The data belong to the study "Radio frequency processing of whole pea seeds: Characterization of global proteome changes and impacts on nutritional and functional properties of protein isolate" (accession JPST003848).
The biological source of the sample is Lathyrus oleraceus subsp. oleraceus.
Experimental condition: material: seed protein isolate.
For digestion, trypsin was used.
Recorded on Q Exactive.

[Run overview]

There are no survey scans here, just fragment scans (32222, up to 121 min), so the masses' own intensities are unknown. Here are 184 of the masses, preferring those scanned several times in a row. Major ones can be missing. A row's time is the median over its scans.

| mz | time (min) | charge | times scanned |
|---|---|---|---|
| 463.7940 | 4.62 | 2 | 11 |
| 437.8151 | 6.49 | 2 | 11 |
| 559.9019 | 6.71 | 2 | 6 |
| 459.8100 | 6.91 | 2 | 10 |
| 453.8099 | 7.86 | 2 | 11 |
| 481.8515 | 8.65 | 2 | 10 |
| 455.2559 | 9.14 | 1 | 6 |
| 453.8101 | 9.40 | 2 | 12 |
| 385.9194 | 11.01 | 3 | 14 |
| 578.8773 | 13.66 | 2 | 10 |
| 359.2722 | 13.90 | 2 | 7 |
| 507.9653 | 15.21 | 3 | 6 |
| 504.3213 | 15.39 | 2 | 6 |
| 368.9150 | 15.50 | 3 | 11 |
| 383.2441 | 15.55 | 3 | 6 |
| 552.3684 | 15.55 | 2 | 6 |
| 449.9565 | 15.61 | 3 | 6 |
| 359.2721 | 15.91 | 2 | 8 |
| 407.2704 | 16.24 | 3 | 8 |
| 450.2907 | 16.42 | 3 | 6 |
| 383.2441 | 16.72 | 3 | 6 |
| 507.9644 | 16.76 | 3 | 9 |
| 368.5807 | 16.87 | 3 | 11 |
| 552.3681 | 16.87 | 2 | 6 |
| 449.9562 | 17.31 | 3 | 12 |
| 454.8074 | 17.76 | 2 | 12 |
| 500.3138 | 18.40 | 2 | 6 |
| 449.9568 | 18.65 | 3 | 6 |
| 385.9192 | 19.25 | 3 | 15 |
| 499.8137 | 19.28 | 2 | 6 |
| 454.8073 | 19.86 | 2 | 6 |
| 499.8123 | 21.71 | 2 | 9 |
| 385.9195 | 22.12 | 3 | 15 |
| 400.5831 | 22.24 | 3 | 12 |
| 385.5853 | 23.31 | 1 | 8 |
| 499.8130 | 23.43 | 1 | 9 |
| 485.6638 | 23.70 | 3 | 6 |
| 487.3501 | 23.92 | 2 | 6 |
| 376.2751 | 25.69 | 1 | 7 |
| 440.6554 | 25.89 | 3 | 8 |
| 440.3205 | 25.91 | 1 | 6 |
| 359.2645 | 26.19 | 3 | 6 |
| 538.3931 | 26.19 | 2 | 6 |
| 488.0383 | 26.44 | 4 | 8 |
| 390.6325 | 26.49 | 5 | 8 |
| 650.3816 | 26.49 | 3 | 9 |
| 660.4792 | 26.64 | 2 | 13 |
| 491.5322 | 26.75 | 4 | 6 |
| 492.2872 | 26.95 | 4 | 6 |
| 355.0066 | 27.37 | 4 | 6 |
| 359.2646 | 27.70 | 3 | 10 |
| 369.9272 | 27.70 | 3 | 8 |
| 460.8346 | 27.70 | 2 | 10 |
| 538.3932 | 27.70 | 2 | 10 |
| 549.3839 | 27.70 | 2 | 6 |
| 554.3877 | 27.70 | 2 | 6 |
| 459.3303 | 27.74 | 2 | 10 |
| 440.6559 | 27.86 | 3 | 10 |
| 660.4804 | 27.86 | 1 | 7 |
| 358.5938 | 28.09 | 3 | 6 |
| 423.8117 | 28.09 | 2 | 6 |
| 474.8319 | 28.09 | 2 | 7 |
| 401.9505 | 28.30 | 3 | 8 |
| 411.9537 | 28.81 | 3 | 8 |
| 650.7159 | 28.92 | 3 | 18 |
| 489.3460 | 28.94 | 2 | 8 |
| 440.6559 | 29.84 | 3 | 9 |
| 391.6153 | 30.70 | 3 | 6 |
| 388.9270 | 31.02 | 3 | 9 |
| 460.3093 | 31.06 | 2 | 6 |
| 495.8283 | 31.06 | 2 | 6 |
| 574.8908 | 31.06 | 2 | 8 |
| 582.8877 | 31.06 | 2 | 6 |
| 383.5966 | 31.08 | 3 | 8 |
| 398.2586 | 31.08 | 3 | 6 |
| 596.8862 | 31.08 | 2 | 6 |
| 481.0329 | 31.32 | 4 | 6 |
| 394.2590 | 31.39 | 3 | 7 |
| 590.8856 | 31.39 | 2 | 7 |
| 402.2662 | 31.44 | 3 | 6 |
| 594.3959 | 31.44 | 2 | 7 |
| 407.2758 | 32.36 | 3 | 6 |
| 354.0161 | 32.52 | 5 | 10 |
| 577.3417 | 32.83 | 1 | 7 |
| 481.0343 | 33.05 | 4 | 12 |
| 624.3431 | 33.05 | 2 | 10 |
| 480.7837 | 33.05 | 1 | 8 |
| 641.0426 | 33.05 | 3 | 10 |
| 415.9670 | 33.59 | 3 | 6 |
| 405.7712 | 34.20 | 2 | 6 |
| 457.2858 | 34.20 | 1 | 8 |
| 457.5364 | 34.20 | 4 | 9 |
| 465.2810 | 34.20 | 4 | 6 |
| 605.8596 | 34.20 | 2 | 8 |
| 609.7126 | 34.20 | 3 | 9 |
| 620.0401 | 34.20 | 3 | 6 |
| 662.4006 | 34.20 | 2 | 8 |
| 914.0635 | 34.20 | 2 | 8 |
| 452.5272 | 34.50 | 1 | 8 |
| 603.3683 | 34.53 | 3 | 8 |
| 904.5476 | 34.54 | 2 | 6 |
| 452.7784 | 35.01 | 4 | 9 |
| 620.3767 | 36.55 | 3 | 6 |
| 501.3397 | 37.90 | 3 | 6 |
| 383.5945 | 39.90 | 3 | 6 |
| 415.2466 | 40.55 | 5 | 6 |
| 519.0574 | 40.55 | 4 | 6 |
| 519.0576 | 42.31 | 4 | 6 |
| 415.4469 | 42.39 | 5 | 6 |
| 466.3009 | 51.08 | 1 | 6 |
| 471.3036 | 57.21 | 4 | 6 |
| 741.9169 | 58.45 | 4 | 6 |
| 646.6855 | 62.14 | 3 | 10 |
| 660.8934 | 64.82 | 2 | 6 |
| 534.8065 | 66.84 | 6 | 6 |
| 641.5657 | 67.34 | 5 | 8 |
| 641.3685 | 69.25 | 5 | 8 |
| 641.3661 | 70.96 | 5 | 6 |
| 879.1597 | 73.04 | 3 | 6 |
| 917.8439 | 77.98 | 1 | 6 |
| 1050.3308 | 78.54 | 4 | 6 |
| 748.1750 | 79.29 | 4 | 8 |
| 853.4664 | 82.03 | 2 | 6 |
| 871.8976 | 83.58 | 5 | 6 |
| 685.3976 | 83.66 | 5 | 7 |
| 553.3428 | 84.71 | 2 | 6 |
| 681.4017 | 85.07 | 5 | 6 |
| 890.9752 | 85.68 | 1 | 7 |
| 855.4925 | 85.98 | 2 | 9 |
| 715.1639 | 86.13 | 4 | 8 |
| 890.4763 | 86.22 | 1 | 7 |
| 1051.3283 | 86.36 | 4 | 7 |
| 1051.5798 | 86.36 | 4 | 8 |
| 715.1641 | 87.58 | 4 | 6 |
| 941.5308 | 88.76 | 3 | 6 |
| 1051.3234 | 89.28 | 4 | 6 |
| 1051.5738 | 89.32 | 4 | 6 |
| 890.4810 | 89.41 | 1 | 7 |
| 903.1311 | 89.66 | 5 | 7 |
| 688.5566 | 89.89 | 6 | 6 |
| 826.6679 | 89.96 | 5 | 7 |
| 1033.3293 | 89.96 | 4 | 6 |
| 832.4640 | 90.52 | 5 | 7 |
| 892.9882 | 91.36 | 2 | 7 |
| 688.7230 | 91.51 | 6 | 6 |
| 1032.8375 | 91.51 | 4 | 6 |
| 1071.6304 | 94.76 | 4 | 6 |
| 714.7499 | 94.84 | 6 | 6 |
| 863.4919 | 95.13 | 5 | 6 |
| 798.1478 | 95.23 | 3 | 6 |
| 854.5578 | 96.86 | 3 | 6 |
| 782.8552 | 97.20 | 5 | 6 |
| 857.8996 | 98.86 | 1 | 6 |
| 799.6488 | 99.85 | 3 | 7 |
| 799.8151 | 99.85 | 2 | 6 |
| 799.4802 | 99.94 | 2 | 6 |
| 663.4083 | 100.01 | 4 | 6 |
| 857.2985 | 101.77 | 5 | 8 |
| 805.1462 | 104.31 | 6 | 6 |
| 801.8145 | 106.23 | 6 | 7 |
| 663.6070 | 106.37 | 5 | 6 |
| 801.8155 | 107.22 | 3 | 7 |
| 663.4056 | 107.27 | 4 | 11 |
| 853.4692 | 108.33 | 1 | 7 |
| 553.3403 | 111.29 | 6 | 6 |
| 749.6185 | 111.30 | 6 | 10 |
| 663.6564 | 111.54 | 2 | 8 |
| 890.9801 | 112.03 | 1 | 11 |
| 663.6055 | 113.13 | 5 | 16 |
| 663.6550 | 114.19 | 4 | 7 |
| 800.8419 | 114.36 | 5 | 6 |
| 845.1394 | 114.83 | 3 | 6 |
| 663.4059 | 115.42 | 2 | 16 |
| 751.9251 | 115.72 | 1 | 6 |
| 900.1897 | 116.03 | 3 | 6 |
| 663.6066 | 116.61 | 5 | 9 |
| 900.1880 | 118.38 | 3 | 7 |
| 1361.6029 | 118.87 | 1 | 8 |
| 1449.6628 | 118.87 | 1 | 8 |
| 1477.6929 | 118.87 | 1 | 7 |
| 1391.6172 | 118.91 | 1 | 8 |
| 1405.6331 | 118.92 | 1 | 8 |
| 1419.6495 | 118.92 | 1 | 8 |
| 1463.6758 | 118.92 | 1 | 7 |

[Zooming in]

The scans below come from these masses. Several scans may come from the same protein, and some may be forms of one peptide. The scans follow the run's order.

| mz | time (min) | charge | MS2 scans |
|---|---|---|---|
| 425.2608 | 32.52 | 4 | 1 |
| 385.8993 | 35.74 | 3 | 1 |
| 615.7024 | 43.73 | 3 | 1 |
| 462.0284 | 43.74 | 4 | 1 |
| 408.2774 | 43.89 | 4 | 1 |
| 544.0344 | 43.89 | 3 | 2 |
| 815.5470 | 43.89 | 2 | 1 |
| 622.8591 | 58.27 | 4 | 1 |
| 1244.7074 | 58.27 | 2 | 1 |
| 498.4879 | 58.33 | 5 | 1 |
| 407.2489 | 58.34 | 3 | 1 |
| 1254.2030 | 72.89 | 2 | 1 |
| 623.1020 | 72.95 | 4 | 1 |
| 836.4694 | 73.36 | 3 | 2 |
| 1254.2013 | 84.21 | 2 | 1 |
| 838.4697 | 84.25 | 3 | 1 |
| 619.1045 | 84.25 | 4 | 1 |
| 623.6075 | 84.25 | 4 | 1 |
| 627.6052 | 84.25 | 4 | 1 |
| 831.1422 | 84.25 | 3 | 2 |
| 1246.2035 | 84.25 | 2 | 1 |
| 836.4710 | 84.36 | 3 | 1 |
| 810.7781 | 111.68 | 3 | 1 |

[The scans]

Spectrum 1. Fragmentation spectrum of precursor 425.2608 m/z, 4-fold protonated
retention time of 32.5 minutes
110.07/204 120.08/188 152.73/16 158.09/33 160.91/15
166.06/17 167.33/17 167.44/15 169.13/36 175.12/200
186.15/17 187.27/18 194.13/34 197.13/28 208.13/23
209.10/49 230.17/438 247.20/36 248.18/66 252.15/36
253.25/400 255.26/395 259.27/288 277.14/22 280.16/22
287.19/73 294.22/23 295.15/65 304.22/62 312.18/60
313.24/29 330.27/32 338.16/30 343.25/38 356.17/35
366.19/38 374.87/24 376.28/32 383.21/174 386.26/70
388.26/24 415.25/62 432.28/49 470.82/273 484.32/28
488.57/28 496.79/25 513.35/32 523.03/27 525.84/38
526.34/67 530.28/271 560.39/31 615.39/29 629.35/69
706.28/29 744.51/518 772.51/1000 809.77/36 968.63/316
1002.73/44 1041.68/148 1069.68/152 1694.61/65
Matched peaks:
m/z 110.07: immonium H
m/z 120.08: immonium F
m/z 158.09: y1-NH3
m/z 169.13: internal-PV-CO
m/z 175.12: y1
m/z 197.13: internal-PV
m/z 209.10: internal-AH
m/z 230.17: whole tag
m/z 287.19: b1
m/z 295.15: y2-NH3
m/z 312.18: y2
m/z 356.17: internal-FAH
m/z 366.19: y3-NH3
m/z 383.21: y3
m/z 415.25: b2
m/z 526.34: b6-H2O²⁺
m/z 530.28: y4
m/z 629.35: y5
m/z 744.51: a3
m/z 772.51: b3
m/z 968.63: b5
m/z 1041.68: a6
m/z 1069.68: b6
Matches:
#1 (tmt)-GQK(tmt)PVTVFAHR 0.99

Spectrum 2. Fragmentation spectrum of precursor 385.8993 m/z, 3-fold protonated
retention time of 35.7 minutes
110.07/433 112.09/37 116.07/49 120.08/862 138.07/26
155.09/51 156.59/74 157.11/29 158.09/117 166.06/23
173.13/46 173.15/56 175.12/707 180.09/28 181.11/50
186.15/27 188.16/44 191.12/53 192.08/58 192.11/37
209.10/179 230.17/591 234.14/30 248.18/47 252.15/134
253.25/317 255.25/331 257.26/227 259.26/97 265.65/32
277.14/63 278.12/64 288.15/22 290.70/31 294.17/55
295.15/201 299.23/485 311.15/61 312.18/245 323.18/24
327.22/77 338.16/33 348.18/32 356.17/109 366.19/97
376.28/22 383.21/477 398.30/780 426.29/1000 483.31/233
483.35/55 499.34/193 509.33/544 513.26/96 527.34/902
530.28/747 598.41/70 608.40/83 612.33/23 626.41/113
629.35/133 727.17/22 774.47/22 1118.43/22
Against scan 1, the neutral mass is about 542.34 Da lighter. Shared peaks include that scan's y1, y2, y3, y4 and y5. Shifted by that mass: scan 1's b5 to 426.29 (b2 here), b6 to 527.34 (b3 here).
Matched peaks:
m/z 110.07: immonium H
m/z 112.09: immonium R-NH3
m/z 120.08: immonium F
m/z 156.59: y2²⁺
m/z 157.11: y1-H2O
m/z 158.09: y1-NH3
m/z 175.12: y1
m/z 181.11: internal-AH-CO
m/z 192.11: y3²⁺
m/z 209.10: internal-AH
m/z 230.17: whole tag
m/z 265.65: y4²⁺
m/z 294.17: y2-H2O
m/z 295.15: y2-NH3
m/z 299.23: a1
m/z 312.18: y2
m/z 327.22: b1
m/z 356.17: internal-FAH
m/z 366.19: y3-NH3
m/z 383.21: y3
m/z 398.30: a2
m/z 426.29: b2
m/z 499.34: a3
m/z 509.33: b3-H2O
m/z 513.26: y4-NH3
m/z 527.34: b3
m/z 530.28: y4
m/z 598.41: a4
m/z 608.40: b4-H2O
m/z 612.33: y5-NH3
m/z 626.41: b4
m/z 629.35: y5
Matches:
#1 (tmt)-PVTVFAHR 0.99

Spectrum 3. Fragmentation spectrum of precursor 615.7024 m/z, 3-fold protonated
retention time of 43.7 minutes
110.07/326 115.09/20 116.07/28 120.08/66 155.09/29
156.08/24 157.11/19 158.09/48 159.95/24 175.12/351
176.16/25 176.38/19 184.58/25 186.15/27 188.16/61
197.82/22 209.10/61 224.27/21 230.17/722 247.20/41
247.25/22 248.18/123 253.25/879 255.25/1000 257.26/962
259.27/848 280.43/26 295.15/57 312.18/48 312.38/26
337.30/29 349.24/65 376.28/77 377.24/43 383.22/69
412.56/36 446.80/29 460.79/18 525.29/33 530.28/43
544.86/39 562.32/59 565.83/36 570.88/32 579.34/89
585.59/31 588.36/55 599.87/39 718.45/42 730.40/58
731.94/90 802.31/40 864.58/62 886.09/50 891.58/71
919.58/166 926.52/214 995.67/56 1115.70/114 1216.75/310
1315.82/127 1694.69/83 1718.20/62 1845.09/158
Compared with scan 1, the neutral mass is about 147.07 Da heavier. Shared peaks include scan 1's y1, y2, y3 and y4. Moved by the same mass: scan 1's b2 to 562.32 (b3 here), b3 to 919.58 (b4 here), b5 to 1115.70 (b6 here), b6 to 1216.75 (b7 here).
Matched peaks:
m/z 110.07: immonium H
m/z 120.08: immonium F
m/z 157.11: y1-H2O
m/z 158.09: y1-NH3
m/z 175.12: y1
m/z 230.17: whole tag
m/z 295.15: y2-NH3
m/z 312.18: y2
m/z 349.24: a1
m/z 377.24: b1
m/z 383.22: y3
m/z 530.28: y4
m/z 562.32: b3
m/z 599.87: b7-H2O²⁺
m/z 730.40: y6
m/z 731.94: b9²⁺
m/z 891.58: a4
m/z 919.58: b4
m/z 926.52: y8
m/z 1115.70: b6
m/z 1216.75: b7
m/z 1315.82: b8
m/z 1845.09: prec
Matches:
#1 (tmt)-FGQK(tmt)PVTVFAHR 0.99

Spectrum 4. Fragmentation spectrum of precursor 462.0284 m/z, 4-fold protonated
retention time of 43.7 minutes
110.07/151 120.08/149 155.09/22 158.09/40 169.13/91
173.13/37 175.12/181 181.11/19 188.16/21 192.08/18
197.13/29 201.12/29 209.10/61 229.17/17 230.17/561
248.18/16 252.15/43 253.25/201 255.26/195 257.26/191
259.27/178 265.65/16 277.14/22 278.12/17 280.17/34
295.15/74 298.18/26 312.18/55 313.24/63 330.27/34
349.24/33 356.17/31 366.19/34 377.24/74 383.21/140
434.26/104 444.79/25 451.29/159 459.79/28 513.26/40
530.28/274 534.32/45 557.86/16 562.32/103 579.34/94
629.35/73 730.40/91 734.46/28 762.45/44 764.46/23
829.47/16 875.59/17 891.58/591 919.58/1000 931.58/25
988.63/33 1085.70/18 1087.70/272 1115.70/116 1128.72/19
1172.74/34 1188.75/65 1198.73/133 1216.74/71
The same neutral mass as scan 3, at another charge and at about the same time. Shared peaks include scan 3's b4, b6, b7, y1, y2, y3, y4 and y6.
Matched peaks:
m/z 110.07: immonium H
m/z 120.08: immonium F
m/z 158.09: y1-NH3
m/z 169.13: internal-PV-CO
m/z 173.13: internal-VT-CO
m/z 175.12: y1
m/z 181.11: internal-AH-CO
m/z 197.13: internal-PV
m/z 201.12: internal-VT
m/z 209.10: internal-AH
m/z 230.17: whole tag
m/z 265.65: y4²⁺
m/z 280.17: internal-PVT-H2O
m/z 295.15: y2-NH3
m/z 298.18: internal-PVT
m/z 312.18: y2
m/z 349.24: a1
m/z 356.17: internal-FAH
m/z 366.19: y3-NH3
m/z 377.24: b1
m/z 383.21: y3
m/z 434.26: b2
m/z 451.29: b4-H2O²⁺
m/z 513.26: y4-NH3
m/z 530.28: y4
m/z 534.32: a3
m/z 562.32: b3
m/z 629.35: y5
m/z 730.40: y6
m/z 829.47: y7
m/z 891.58: a4
m/z 919.58: b4
m/z 1087.70: a6
m/z 1115.70: b6
m/z 1188.75: a7
m/z 1198.73: b7-H2O
m/z 1216.74: b7
Matches:
#1 (tmt)-FGQK(tmt)PVTVFAHR 0.99

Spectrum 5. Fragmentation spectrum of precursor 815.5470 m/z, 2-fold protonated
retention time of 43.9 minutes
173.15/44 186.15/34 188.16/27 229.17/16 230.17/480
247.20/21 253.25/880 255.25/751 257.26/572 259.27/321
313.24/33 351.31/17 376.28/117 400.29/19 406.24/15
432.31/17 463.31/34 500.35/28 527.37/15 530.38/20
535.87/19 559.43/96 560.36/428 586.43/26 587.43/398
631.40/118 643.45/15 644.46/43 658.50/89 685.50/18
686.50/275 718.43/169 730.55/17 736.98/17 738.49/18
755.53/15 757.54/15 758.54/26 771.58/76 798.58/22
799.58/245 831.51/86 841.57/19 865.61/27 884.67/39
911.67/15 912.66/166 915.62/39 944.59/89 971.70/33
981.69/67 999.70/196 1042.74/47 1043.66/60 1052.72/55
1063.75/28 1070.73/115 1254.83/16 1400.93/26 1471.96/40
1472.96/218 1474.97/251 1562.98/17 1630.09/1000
Matched peaks:
m/z 230.17: whole tag
m/z 376.28: y1
m/z 463.31: y2
m/z 500.35: b5²⁺
m/z 535.87: b6²⁺
m/z 559.43: a1
m/z 560.36: y3
m/z 587.43: b1
m/z 631.40: y4
m/z 658.50: a2
m/z 686.50: b2
m/z 718.43: y5
m/z 771.58: a3
m/z 799.58: b3
m/z 831.51: y6
m/z 884.67: a4
m/z 912.66: b4
m/z 944.59: y7
m/z 971.70: a5
m/z 981.69: b5-H2O
m/z 999.70: b5
m/z 1042.74: a6
m/z 1052.72: b6-H2O
m/z 1070.73: b6
m/z 1254.83: b8
m/z 1630.09: prec
Matches:
#1 (tmt)-K(tmt)VIISAPSK(tmt) 0.99

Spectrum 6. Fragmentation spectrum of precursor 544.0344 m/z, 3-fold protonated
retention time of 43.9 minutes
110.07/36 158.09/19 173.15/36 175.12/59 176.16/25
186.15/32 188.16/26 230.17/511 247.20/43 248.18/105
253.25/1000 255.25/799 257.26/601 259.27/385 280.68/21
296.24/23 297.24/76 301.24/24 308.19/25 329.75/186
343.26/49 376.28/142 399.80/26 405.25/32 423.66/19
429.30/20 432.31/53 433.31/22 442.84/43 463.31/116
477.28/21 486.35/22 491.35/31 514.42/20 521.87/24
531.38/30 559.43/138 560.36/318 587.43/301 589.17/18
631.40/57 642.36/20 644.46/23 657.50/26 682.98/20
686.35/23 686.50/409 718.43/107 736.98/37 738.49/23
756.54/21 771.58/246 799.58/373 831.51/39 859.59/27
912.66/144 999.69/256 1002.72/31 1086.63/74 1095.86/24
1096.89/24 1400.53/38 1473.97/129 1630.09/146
Same neutral mass as scan 5, at another charge and at about the same time. Recurring here: that scan's b4, b5, y1, y2, y3, y4, y5 and y6.
Matched peaks:
m/z 230.17: whole tag
m/z 280.68: y3²⁺
m/z 376.28: y1
m/z 463.31: y2
m/z 491.35: b5-H2O²⁺
m/z 559.43: a1
m/z 560.36: y3
m/z 587.43: b1
m/z 631.40: y4
m/z 686.50: b2
m/z 718.43: y5
m/z 771.58: a3
m/z 799.58: b3
m/z 831.51: y6
m/z 912.66: b4
m/z 999.69: b5
m/z 1630.09: prec
Matches:
#1 (tmt)-K(tmt)VIISAPSK(tmt) 0.99

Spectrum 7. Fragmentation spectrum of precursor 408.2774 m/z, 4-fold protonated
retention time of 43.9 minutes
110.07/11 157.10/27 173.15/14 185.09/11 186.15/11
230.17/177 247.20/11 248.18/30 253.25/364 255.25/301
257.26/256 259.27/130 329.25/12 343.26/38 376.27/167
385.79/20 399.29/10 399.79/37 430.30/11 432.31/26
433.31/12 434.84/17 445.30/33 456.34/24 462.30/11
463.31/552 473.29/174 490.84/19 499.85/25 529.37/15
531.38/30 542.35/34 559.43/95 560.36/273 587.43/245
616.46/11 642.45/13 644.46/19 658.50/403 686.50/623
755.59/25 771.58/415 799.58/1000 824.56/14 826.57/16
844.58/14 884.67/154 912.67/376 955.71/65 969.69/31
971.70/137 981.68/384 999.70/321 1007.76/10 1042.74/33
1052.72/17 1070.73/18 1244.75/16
Same neutral mass as scan 6, in a different charge state and at about the same time. Recurring here: scan 6's b1, b2, b3, b4, b5, y1, y2 and y3.
Matched peaks:
m/z 157.10: internal-PS-CO
m/z 185.09: internal-PS
m/z 230.17: whole tag
m/z 376.27: y1
m/z 445.30: y2-H2O
m/z 463.31: y2
m/z 542.35: y3-H2O
m/z 559.43: a1
m/z 560.36: y3
m/z 587.43: b1
m/z 658.50: a2
m/z 686.50: b2
m/z 771.58: a3
m/z 799.58: b3
m/z 884.67: a4
m/z 912.67: b4
m/z 971.70: a5
m/z 981.68: b5-H2O
m/z 999.70: b5
m/z 1042.74: a6
m/z 1052.72: b6-H2O
m/z 1070.73: b6
Matches:
#1 (tmt)-K(tmt)VIISAPSK(tmt) 0.99

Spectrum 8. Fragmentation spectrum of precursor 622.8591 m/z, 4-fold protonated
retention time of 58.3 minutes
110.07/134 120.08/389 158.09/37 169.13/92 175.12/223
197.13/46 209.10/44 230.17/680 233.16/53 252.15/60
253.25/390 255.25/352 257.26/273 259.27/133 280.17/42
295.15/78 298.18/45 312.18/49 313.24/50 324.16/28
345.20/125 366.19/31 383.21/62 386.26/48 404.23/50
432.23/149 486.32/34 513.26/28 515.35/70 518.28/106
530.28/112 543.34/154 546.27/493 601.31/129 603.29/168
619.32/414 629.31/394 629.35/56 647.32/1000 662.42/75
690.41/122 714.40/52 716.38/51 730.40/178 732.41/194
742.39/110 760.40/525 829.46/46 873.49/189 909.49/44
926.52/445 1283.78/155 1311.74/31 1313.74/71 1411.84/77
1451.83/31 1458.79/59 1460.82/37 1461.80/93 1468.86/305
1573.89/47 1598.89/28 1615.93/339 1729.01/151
Compared with scan 3, the neutral mass is about 643.32 Da heavier. Shared peaks include scan 3's y1, y2, y3, y4, y6 and y8.
Matched peaks:
m/z 110.07: immonium H
m/z 120.08: immonium F
m/z 158.09: y1-NH3
m/z 169.13: internal-PV-CO
m/z 175.12: y1
m/z 197.13: internal-PV
m/z 209.10: internal-AH
m/z 230.17: whole tag
m/z 280.17: internal-PVT-H2O
m/z 295.15: y2-NH3
m/z 298.18: internal-PVT
m/z 312.18: y2
m/z 345.20: b1
m/z 366.19: y3-NH3
m/z 383.21: y3
m/z 404.23: a2
m/z 432.23: b2
m/z 486.32: internal-QK(tmt)
m/z 513.26: y4-NH3
m/z 518.28: a3
m/z 530.28: y4
m/z 543.34: internal-GQK(tmt)
m/z 546.27: b3
m/z 619.32: a4
m/z 629.31: b4-H2O
m/z 629.35: y5
m/z 647.32: b4
m/z 690.41: internal-FGQK(tmt)
m/z 730.40: y6
m/z 732.41: a5
m/z 742.39: b5-H2O
m/z 760.40: b5
m/z 829.46: y7
m/z 873.49: b6
m/z 909.49: y8-NH3
m/z 926.52: y8
m/z 1283.78: y9
m/z 1411.84: y10
m/z 1451.83: y11-NH3
m/z 1468.86: y11
m/z 1598.89: y12-NH3
m/z 1615.93: y12
m/z 1729.01: y13
Matches:
#1 (tmt)-DSNTLLFGQK(tmt)PVTVFAHR 0.99

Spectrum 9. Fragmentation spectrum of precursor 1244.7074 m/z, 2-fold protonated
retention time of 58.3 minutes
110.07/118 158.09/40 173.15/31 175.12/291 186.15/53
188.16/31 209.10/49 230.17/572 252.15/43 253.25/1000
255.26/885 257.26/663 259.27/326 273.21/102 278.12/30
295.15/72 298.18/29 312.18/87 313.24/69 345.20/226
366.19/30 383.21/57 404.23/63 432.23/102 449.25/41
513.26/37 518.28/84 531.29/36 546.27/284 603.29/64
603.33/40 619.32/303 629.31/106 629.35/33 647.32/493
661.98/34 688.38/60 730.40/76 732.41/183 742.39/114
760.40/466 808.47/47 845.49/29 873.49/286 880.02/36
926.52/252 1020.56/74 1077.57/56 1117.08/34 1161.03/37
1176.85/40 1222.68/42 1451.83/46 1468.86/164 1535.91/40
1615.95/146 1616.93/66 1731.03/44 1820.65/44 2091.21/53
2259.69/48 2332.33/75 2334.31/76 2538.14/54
Same neutral mass as scan 8, at another charge and at about the same time. The peaks in common include that scan's b6, y1, y2, y3, y5, y6, y8 and y11.
Matched peaks:
m/z 110.07: immonium H
m/z 158.09: y1-NH3
m/z 175.12: y1
m/z 209.10: internal-AH
m/z 230.17: whole tag
m/z 295.15: y2-NH3
m/z 298.18: internal-PVT
m/z 312.18: y2
m/z 345.20: b1
m/z 366.19: y3-NH3
m/z 383.21: y3
m/z 404.23: a2
m/z 432.23: b2
m/z 513.26: y4-NH3
m/z 518.28: a3
m/z 546.27: b3
m/z 619.32: a4
m/z 629.31: b4-H2O
m/z 629.35: y5
m/z 647.32: b4
m/z 730.40: y6
m/z 732.41: a5
m/z 742.39: b5-H2O
m/z 760.40: b5
m/z 808.47: y12²⁺
m/z 845.49: a6
m/z 873.49: b6
m/z 880.02: b12²⁺
m/z 926.52: y8
m/z 1020.56: b7
m/z 1077.57: b8
m/z 1451.83: y11-NH3
m/z 1468.86: y11
Matches:
#1 (tmt)-DSNTLLFGQK(tmt)PVTVFAHR 0.99

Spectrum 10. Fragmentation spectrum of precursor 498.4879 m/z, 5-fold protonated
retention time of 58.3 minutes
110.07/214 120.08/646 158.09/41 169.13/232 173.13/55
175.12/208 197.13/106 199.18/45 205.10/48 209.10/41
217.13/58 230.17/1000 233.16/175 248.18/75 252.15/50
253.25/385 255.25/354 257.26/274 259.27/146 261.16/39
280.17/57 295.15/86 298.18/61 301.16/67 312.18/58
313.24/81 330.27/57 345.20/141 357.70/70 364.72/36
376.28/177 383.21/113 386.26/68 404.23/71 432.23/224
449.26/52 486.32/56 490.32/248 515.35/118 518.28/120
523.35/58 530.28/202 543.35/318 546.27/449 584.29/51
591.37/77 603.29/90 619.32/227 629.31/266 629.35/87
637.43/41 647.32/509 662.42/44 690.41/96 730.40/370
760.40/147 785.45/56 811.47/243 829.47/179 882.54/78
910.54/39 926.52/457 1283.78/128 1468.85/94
The same neutral mass as scan 9, in a different charge state and at about the same time. The peaks in common include scan 9's b5, y1, y2, y3, y5, y6, y8 and y11.
Matched peaks:
m/z 120.08: immonium F
m/z 158.09: y1-NH3
m/z 169.13: internal-PV-CO
m/z 175.12: y1
m/z 197.13: internal-PV
m/z 205.10: internal-FG
m/z 209.10: internal-AH
m/z 230.17: whole tag
m/z 233.16: internal-LF-CO
m/z 261.16: internal-LF
m/z 280.17: internal-PVT-H2O
m/z 295.15: y2-NH3
m/z 298.18: internal-PVT
m/z 312.18: y2
m/z 345.20: b1
m/z 383.21: y3
m/z 404.23: a2
m/z 432.23: b2
m/z 486.32: internal-QK(tmt)
m/z 518.28: a3
m/z 530.28: y4
m/z 543.35: internal-GQK(tmt)
m/z 546.27: b3
m/z 619.32: a4
m/z 629.31: b4-H2O
m/z 629.35: y5
m/z 647.32: b4
m/z 690.41: internal-FGQK(tmt)
m/z 730.40: y6
m/z 760.40: b5
m/z 829.47: y7
m/z 926.52: y8
m/z 1283.78: y9
m/z 1468.85: y11
Matches:
#1 (tmt)-DSNTLLFGQK(tmt)PVTVFAHR 0.99

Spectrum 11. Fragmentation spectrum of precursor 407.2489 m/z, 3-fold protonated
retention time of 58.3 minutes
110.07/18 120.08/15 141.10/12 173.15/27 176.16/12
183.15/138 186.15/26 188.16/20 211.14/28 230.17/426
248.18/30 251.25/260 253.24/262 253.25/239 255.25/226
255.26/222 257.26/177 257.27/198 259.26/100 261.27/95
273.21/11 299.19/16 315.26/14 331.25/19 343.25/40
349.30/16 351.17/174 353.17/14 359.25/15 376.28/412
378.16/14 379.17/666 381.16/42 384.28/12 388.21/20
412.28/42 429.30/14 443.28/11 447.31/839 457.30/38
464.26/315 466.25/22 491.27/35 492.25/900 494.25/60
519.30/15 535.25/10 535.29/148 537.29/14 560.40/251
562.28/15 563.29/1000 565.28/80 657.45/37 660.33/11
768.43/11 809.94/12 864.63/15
Matched peaks:
m/z 183.15: internal-PL-CO
m/z 211.14: internal-PL
m/z 230.17: whole tag
m/z 351.17: a1
m/z 359.25: y1-NH3
m/z 376.28: y1
m/z 379.17: b1
m/z 429.30: y2-H2O
m/z 447.31: y2
m/z 464.26: a2
m/z 492.25: b2
m/z 535.29: a3
m/z 560.40: y3
m/z 563.29: b3
m/z 657.45: y4
Matches:
#1 [+229.1629]-C[+45.9877]LAPLAK[+229.1629] 0.90

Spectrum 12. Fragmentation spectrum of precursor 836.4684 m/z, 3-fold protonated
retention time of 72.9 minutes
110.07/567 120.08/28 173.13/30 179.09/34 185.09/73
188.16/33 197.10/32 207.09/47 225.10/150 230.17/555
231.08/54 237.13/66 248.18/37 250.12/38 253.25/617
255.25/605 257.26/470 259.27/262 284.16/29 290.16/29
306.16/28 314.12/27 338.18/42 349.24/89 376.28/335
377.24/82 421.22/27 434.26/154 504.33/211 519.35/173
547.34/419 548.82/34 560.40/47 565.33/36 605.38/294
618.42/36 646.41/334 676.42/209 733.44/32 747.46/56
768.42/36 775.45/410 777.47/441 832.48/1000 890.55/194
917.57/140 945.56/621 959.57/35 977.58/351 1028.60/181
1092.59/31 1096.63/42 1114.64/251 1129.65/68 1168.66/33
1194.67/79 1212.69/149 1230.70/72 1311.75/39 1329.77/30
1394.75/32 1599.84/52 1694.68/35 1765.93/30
Matched peaks:
m/z 110.07: immonium H
m/z 120.08: immonium F
m/z 197.10: internal-HS-CO
m/z 207.09: internal-HS-H2O
m/z 225.10: internal-HS
m/z 230.17: whole tag
m/z 338.18: internal-IHS
m/z 349.24: a1
m/z 376.28: y1
m/z 377.24: b1
m/z 434.26: b2
m/z 504.33: y2
m/z 519.35: a3
m/z 547.34: b3
m/z 548.82: y8-H2O²⁺
m/z 605.38: y3
m/z 618.42: a4
m/z 646.41: b4
m/z 676.42: y4
m/z 747.46: a5
m/z 775.45: b5
m/z 777.47: y5
m/z 832.48: b6
m/z 890.55: y6
m/z 917.57: a7
m/z 945.56: b7
m/z 959.57: y7-H2O
m/z 977.58: y7
m/z 1028.60: b8-CH4SO
m/z 1092.59: b8
m/z 1096.63: y8-H2O
m/z 1114.64: y8
m/z 1311.75: y10-NH3
m/z 1329.77: b11-CH4SO
m/z 1599.84: b13-H2O
Matches:
#1 (tmt)-FGIVEGLM(ox)STIHSITATQK(tmt) 0.85

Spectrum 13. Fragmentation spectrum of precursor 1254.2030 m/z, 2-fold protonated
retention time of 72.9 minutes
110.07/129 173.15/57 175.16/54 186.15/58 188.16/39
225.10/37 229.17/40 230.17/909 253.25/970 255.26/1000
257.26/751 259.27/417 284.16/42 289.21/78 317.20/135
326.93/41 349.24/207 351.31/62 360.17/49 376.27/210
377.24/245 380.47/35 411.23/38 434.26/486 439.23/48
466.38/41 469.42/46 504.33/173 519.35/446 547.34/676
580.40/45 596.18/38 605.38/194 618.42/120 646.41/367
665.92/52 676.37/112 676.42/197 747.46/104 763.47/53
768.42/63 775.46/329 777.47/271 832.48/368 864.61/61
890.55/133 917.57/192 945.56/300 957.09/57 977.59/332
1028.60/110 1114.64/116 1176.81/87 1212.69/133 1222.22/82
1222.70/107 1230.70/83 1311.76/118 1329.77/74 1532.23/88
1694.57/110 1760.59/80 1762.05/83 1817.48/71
Same neutral mass as scan 12, in a different charge state and at about the same time. The peaks in common include that scan's y1, y2, y3, y4, y5, y6, y7 and y8.
Matched peaks:
m/z 110.07: immonium H
m/z 225.10: internal-HS
m/z 230.17: whole tag
m/z 349.24: a1
m/z 376.27: y1
m/z 377.24: b1
m/z 434.26: b2
m/z 439.23: internal-STIH
m/z 504.33: y2
m/z 519.35: a3
m/z 547.34: b3
m/z 605.38: y3
m/z 618.42: a4
m/z 646.41: b4
m/z 676.42: y4
m/z 747.46: a5
m/z 775.46: b5
m/z 777.47: y5
m/z 832.48: b6
m/z 890.55: y6
m/z 917.57: a7
m/z 945.56: b7
m/z 977.59: y7
m/z 1028.60: b8-CH4SO
m/z 1114.64: y8
m/z 1311.76: y10-NH3
Matches:
#1 (tmt)-FGIVEGLM(ox)STIHSITATQK(tmt) 0.85
#2 (tmt)-FGIVEGLM(ox)TTVHSITATQK(tmt) 0.05

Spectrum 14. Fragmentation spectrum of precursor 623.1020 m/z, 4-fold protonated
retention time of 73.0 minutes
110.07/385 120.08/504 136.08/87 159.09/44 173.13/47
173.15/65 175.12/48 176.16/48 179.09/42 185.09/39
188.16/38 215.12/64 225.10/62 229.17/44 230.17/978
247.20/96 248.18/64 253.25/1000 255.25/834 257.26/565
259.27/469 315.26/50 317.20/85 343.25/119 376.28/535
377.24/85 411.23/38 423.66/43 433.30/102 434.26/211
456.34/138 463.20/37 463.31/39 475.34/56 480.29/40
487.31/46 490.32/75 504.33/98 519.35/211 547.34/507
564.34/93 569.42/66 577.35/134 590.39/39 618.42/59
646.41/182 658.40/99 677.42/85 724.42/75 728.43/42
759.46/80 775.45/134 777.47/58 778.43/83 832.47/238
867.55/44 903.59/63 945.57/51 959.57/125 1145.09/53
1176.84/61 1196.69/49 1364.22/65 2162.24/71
Matched peaks:
m/z 110.07: immonium H
m/z 120.08: immonium F
m/z 230.17: whole tag
m/z 376.28: y1
m/z 377.24: b1
m/z 434.26: b2
m/z 480.29: y7²⁺
m/z 487.31: y2-NH3
m/z 504.33: y2
m/z 519.35: a3
m/z 547.34: b3
m/z 618.42: a4
m/z 646.41: b4
m/z 658.40: y4-H2O
m/z 759.46: y5-H2O
m/z 775.45: b5
m/z 777.47: y5
m/z 832.47: b6
m/z 959.57: y7
Matches:
#1 (tmt)-FGIVEGLM(ox)TTVHS(-h2o)ITATQK(tmt) 0.55
#2 (tmt)-FGIVEGLM(ox)TTVHSITAT(-h2o)QK(tmt) 0.20

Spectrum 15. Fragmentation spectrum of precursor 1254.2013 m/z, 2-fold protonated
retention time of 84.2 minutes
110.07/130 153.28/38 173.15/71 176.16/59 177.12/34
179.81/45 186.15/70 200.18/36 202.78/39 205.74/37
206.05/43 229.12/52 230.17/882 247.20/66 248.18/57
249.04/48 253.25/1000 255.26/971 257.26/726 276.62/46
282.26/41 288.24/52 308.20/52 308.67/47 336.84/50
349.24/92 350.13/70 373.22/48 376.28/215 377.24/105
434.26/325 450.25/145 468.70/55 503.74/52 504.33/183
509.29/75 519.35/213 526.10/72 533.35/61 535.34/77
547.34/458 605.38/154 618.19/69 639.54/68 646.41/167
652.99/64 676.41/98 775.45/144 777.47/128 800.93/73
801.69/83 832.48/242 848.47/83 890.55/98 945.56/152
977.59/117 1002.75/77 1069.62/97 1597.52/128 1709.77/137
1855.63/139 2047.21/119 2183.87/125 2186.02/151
Same precursor as scan 13, but 11 min later. Recurring here: scan 13's b7, y1, y2, y3, y4, y5, y6 and y7.
Matched peaks:
m/z 110.07: immonium H
m/z 230.17: whole tag
m/z 349.24: a1
m/z 376.28: y1
m/z 377.24: b1
m/z 434.26: b2
m/z 504.33: y2
m/z 519.35: a3
m/z 547.34: b3
m/z 605.38: y3
m/z 646.41: b4
m/z 676.41: y4
m/z 775.45: b5
m/z 777.47: y5
m/z 832.48: b6
m/z 890.55: y6
m/z 945.56: b7
m/z 977.59: y7
Matches:
#1 (tmt)-FGIVEGLM(ox)STIHSITATQK(tmt) 0.80
#2 (tmt)-FGIVEGLM(ox)TTVHSITATQK(tmt) 0.05

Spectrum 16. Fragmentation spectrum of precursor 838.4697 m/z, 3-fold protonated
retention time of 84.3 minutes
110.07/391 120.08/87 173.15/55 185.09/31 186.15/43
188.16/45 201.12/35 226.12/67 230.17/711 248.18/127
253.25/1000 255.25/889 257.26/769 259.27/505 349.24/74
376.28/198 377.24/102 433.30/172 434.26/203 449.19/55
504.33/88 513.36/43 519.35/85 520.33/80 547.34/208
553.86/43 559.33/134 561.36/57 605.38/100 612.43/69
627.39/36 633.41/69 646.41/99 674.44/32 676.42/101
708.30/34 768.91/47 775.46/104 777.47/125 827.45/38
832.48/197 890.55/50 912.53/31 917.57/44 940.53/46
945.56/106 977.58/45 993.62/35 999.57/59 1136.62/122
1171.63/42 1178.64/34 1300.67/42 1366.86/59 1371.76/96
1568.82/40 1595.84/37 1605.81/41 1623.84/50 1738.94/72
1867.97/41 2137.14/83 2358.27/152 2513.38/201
Matched peaks: no ion series assigned
Matches: unidentified

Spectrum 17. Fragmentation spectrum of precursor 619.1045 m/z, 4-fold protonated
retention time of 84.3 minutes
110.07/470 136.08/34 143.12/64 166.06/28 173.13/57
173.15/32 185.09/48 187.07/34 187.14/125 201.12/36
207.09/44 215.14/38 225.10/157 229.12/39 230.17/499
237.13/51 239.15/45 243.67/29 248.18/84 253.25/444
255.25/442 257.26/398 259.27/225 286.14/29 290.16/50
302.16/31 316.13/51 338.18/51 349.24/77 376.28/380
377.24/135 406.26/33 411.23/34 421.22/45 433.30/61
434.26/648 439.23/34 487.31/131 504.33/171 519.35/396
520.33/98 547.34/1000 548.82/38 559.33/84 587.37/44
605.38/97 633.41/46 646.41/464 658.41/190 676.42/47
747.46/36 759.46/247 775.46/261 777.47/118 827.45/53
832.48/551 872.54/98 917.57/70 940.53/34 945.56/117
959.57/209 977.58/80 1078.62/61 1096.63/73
Matched peaks: no ion series assigned
Matches: none found

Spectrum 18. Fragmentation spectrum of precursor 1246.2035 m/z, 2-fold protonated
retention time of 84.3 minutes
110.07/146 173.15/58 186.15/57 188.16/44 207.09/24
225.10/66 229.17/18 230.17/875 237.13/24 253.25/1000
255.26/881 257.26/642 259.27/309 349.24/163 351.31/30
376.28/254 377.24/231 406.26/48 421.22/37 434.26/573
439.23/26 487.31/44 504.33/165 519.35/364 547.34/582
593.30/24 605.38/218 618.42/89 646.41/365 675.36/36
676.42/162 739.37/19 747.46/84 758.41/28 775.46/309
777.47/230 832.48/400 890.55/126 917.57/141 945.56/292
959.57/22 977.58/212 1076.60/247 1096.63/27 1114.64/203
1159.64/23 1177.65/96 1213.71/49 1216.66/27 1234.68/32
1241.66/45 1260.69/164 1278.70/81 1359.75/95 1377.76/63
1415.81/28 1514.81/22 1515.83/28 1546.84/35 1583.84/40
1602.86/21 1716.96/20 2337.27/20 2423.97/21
Matched peaks:
m/z 110.07: immonium H
m/z 207.09: internal-HS-H2O
m/z 225.10: internal-HS
m/z 230.17: whole tag
m/z 237.13: internal-VH
m/z 349.24: a1
m/z 376.28: y1
m/z 377.24: b1
m/z 406.26: a2
m/z 434.26: b2
m/z 439.23: internal-TTVH
m/z 487.31: y2-NH3
m/z 504.33: y2
m/z 519.35: a3
m/z 547.34: b3
m/z 605.38: y3
m/z 618.42: a4
m/z 646.41: b4
m/z 676.42: y4
m/z 747.46: a5
m/z 775.46: b5
m/z 777.47: y5
m/z 832.48: b6
m/z 890.55: y6
m/z 917.57: a7
m/z 945.56: b7
m/z 959.57: y7-H2O
m/z 977.58: y7
m/z 1076.60: b8
m/z 1096.63: y8-H2O
m/z 1114.64: y8
m/z 1159.64: b9-H2O
m/z 1177.65: b9
m/z 1213.71: y9
m/z 1260.69: b10-H2O
m/z 1278.70: b10
m/z 1359.75: b11-H2O
m/z 1377.76: b11
m/z 1415.81: y11
m/z 1514.81: b12
m/z 1546.84: y12
m/z 1583.84: b13-H2O
m/z 1716.96: y14
Matches:
#1 (tmt)-FGIVEGLMTTVHSITATQK(tmt) 0.99

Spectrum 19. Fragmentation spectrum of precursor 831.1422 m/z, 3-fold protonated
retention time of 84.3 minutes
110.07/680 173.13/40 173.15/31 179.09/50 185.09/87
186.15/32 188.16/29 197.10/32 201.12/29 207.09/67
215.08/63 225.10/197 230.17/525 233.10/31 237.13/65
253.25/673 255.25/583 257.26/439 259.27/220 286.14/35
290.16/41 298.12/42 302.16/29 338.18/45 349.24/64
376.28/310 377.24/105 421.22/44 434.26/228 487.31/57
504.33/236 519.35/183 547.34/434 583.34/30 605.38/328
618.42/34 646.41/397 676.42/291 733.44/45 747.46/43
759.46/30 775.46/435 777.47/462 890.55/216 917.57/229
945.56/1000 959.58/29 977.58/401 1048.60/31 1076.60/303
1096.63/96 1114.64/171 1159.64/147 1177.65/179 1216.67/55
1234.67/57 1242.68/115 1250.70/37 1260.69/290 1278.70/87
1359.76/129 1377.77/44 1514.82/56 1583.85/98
The same neutral mass as scan 18, at another charge and at about the same time. The peaks in common include that scan's y1, y2, y3, y4, y5, y6, y7 and y8.
Matched peaks:
m/z 110.07: immonium H
m/z 173.13: internal-TV-CO
m/z 197.10: internal-HS-CO
m/z 201.12: internal-TV
m/z 207.09: internal-HS-H2O
m/z 215.08: internal-MT-H2O
m/z 225.10: internal-HS
m/z 230.17: whole tag
m/z 233.10: internal-MT
m/z 237.13: internal-VH
m/z 286.14: internal-VEG
m/z 338.18: internal-TVH
m/z 349.24: a1
m/z 376.28: y1
m/z 377.24: b1
m/z 434.26: b2
m/z 487.31: y2-NH3
m/z 504.33: y2
m/z 519.35: a3
m/z 547.34: b3
m/z 605.38: y3
m/z 618.42: a4
m/z 646.41: b4
m/z 676.42: y4
m/z 747.46: a5
m/z 759.46: y5-H2O
m/z 775.46: b5
m/z 777.47: y5
m/z 890.55: y6
m/z 917.57: a7
m/z 945.56: b7
m/z 959.58: y7-H2O
m/z 977.58: y7
m/z 1048.60: a8
m/z 1076.60: b8
m/z 1096.63: y8-H2O
m/z 1114.64: y8
m/z 1159.64: b9-H2O
m/z 1177.65: b9
m/z 1250.70: a10
m/z 1260.69: b10-H2O
m/z 1278.70: b10
m/z 1359.76: b11-H2O
m/z 1377.77: b11
m/z 1514.82: b12
m/z 1583.85: b13-H2O
Matches:
#1 (tmt)-FGIVEGLMTTVHSITATQK(tmt) 0.99

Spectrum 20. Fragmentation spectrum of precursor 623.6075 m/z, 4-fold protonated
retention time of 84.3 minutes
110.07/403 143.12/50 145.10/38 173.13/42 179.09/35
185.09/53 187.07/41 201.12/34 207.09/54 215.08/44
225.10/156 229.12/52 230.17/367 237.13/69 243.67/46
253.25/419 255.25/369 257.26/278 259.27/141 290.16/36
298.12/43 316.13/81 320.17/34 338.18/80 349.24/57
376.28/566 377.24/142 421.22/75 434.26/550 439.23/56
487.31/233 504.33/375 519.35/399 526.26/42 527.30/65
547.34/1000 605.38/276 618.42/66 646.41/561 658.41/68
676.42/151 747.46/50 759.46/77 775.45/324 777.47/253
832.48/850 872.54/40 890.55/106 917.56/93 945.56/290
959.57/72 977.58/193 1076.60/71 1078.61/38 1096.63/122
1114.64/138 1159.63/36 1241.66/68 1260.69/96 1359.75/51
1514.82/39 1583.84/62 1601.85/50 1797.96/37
The same neutral mass as scan 19, in a different charge state and at about the same time. The peaks in common include that scan's y1, y2, y3, y4, y5, y6, y7 and y8.
Matched peaks:
m/z 110.07: immonium H
m/z 173.13: internal-TV-CO
m/z 187.07: internal-EG
m/z 201.12: internal-TV
m/z 207.09: internal-HS-H2O
m/z 225.10: internal-HS
m/z 229.12: internal-VE
m/z 230.17: whole tag
m/z 237.13: internal-VH
m/z 320.17: internal-TVH-H2O
m/z 338.18: internal-TVH
m/z 349.24: a1
m/z 376.28: y1
m/z 377.24: b1
m/z 434.26: b2
m/z 439.23: internal-TTVH
m/z 487.31: y2-NH3
m/z 504.33: y2
m/z 519.35: a3
m/z 547.34: b3
m/z 605.38: y3
m/z 618.42: a4
m/z 646.41: b4
m/z 658.41: y4-H2O
m/z 676.42: y4
m/z 747.46: a5
m/z 759.46: y5-H2O
m/z 775.45: b5
m/z 777.47: y5
m/z 832.48: b6
m/z 872.54: y6-H2O
m/z 890.55: y6
m/z 917.56: a7
m/z 945.56: b7
m/z 959.57: y7-H2O
m/z 977.58: y7
m/z 1076.60: b8
m/z 1096.63: y8-H2O
m/z 1114.64: y8
m/z 1159.63: b9-H2O
m/z 1260.69: b10-H2O
m/z 1359.75: b11-H2O
m/z 1514.82: b12
m/z 1583.84: b13-H2O
m/z 1601.85: b13
Matches:
#1 (tmt)-FGIVEGLMTTVHSITATQK(tmt) 0.98

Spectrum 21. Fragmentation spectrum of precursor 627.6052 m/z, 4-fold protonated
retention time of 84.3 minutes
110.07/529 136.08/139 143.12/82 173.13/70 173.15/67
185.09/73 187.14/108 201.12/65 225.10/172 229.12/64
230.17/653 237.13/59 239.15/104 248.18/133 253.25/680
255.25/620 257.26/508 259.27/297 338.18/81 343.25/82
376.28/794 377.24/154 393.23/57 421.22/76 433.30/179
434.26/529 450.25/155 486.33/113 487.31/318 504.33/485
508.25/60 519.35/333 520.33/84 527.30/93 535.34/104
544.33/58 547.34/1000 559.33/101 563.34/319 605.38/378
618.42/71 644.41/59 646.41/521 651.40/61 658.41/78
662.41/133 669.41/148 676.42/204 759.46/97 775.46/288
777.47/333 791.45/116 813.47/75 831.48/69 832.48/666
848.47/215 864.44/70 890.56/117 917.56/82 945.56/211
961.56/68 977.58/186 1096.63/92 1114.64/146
Same neutral mass as scan 13, in a different charge state, but 11 min later. The peaks in common include scan 13's y1, y2, y3, y4, y5, y6, y7 and y8.
Matched peaks:
m/z 110.07: immonium H
m/z 173.13: internal-SI-CO
m/z 201.12: internal-SI
m/z 225.10: internal-HS
m/z 229.12: internal-VE
m/z 230.17: whole tag
m/z 338.18: internal-IHS
m/z 376.28: y1
m/z 377.24: b1
m/z 434.26: b2
m/z 486.33: y2-H2O
m/z 487.31: y2-NH3
m/z 504.33: y2
m/z 519.35: a3
m/z 547.34: b3
m/z 605.38: y3
m/z 618.42: a4
m/z 646.41: b4
m/z 658.41: y4-H2O
m/z 676.42: y4
m/z 759.46: y5-H2O
m/z 775.46: b5
m/z 777.47: y5
m/z 832.48: b6
m/z 890.56: y6
m/z 917.56: a7
m/z 945.56: b7
m/z 977.58: y7
m/z 1096.63: y8-H2O
m/z 1114.64: y8
Matches:
#1 (tmt)-FGIVEGLM(ox)STIHSITATQK(tmt) 0.80
#2 (tmt)-FGIVEGLM(ox)TTVHSITATQK(tmt) 0.10

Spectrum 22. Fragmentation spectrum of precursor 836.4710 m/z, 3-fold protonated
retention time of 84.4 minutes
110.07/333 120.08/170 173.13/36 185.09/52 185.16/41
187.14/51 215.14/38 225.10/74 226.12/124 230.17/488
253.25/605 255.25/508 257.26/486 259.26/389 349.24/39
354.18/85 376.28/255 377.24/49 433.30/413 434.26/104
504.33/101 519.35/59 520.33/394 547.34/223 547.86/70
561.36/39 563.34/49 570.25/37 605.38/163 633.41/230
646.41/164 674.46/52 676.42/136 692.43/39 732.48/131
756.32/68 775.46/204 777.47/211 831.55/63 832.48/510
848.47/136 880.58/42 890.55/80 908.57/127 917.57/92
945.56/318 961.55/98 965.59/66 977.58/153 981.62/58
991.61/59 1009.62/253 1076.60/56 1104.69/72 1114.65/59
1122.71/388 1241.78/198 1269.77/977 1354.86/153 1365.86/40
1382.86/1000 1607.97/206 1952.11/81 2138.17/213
The same neutral mass as scan 13, in a different charge state, but 11 min later. Recurring here: that scan's y1, y2, y3, y4, y5, y6, y7 and y8.
Matched peaks:
m/z 110.07: immonium H
m/z 120.08: immonium F
m/z 230.17: whole tag
m/z 349.24: a1
m/z 376.28: y1
m/z 377.24: b1
m/z 434.26: b2
m/z 504.33: y2
m/z 519.35: a3
m/z 547.34: b3
m/z 605.38: y3
m/z 646.41: b4
m/z 676.42: y4
m/z 775.46: b5
m/z 777.47: y5
m/z 832.48: b6
m/z 890.55: y6
m/z 917.57: a7
m/z 945.56: b7
m/z 977.58: y7
m/z 1114.65: y8
Matches:
#1 (tmt)-FGIVEGLM(ox)STIHSITATQK(tmt) 0.80
#2 (tmt)-FGIVEGLM(ox)TTVHSITATQK(tmt) 0.05

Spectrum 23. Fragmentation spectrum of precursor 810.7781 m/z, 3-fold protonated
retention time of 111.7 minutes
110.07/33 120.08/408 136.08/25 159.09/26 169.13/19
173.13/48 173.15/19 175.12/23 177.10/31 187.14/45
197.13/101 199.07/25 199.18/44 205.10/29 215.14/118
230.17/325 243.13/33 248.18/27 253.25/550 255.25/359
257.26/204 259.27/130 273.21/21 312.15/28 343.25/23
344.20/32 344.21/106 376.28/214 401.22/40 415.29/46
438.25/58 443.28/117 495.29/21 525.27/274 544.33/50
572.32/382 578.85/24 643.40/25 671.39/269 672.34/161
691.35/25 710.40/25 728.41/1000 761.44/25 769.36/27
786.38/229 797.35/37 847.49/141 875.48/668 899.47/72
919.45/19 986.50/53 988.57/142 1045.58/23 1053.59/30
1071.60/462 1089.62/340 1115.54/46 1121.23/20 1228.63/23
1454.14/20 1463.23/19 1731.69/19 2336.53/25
Matched peaks:
m/z 120.08: immonium F
m/z 177.10: internal-GF-CO
m/z 187.14: internal-LT-CO
m/z 197.13: internal-LT-H2O
m/z 205.10: internal-GF
m/z 215.14: internal-LT
m/z 230.17: whole tag
m/z 243.13: internal-LE
m/z 344.21: b1
m/z 376.28: y1
m/z 415.29: a2
m/z 443.28: b2
m/z 525.27: y2
m/z 544.33: a3
m/z 572.32: b3
m/z 643.40: a4
m/z 671.39: b4
m/z 672.34: y3
m/z 710.40: b5-H2O
m/z 728.41: b5
m/z 769.36: y4-NH3
m/z 786.38: y4
m/z 847.49: a6
m/z 875.48: b6
m/z 899.47: y5
m/z 986.50: y6
m/z 988.57: b7
m/z 1071.60: b8-H2O
m/z 1089.62: b8
m/z 1115.54: y7
m/z 1228.63: y8
Matches:
#1 [+229.1629]-NVEVGFLTLLESLNFC[+45.9877]K[+229.1629] 0.90

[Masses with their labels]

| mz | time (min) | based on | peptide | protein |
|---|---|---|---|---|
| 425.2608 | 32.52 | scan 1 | (tmt)-GQK(tmt)PVTVFAHR | GAPC1 |
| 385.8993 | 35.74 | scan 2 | (tmt)-PVTVFAHR | GAPC1 |
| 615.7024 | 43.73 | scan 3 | (tmt)-FGQK(tmt)PVTVFAHR | GAPC1 |
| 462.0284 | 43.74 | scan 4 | (tmt)-FGQK(tmt)PVTVFAHR | GAPC1 |
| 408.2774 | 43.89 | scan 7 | (tmt)-K(tmt)VIISAPSK(tmt) | GAPC1 |
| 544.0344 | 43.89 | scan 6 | (tmt)-K(tmt)VIISAPSK(tmt) | GAPC1 |
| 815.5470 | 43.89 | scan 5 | (tmt)-K(tmt)VIISAPSK(tmt) | GAPC1 |
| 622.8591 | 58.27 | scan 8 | (tmt)-DSNTLLFGQK(tmt)PVTVFAHR | GAPC1 |
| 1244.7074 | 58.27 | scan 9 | (tmt)-DSNTLLFGQK(tmt)PVTVFAHR | GAPC1 |
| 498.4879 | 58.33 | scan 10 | (tmt)-DSNTLLFGQK(tmt)PVTVFAHR | GAPC1 |
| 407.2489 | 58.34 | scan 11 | [+229.1629]-C[+45.9877]LAPLAK[+229.1629] | GAPC1 |
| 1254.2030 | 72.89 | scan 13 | (tmt)-FGIVEGLM(ox)STIHSITATQK(tmt) | - |
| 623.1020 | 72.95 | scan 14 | (tmt)-FGIVEGLM(ox)TTVHS(-h2o)ITATQK(tmt) (uncertain) | GAPC1, if the peptide is right |
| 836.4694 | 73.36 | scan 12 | (tmt)-FGIVEGLM(ox)STIHSITATQK(tmt) | - |
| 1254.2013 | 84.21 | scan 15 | (tmt)-FGIVEGLM(ox)STIHSITATQK(tmt) (uncertain) | - |
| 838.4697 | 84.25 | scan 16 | unassigned | - |
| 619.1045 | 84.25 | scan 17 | unassigned | - |
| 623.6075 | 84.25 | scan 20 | (tmt)-FGIVEGLMTTVHSITATQK(tmt) | GAPC1 |
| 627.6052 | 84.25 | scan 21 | (tmt)-FGIVEGLM(ox)STIHSITATQK(tmt) (uncertain) | - |
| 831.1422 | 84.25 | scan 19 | (tmt)-FGIVEGLMTTVHSITATQK(tmt) | GAPC1 |
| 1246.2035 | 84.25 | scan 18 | (tmt)-FGIVEGLMTTVHSITATQK(tmt) | GAPC1 |
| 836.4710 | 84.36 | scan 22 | (tmt)-FGIVEGLM(ox)STIHSITATQK(tmt) (uncertain) | - |
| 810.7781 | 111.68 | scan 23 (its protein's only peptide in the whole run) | [+229.1629]-NVEVGFLTLLESLNFC[+45.9877]K[+229.1629] | ubiquitinyl hydrolase 1 (A0A9D5AC56) (rests on one peptide) |

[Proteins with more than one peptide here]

- Scans 1, 2, 3, 4, 5, 6, 7, 8, 9, 10, 11, 18, 19 and 20: 7 peptides of Glyceraldehyde-3-phosphate dehydrogenase, cytosolic (GAPC1, P34922). These scans cover residues 66-83, 121-129, 159-165 and 171-189 of its 338 residues. Scan 14 may belong here too.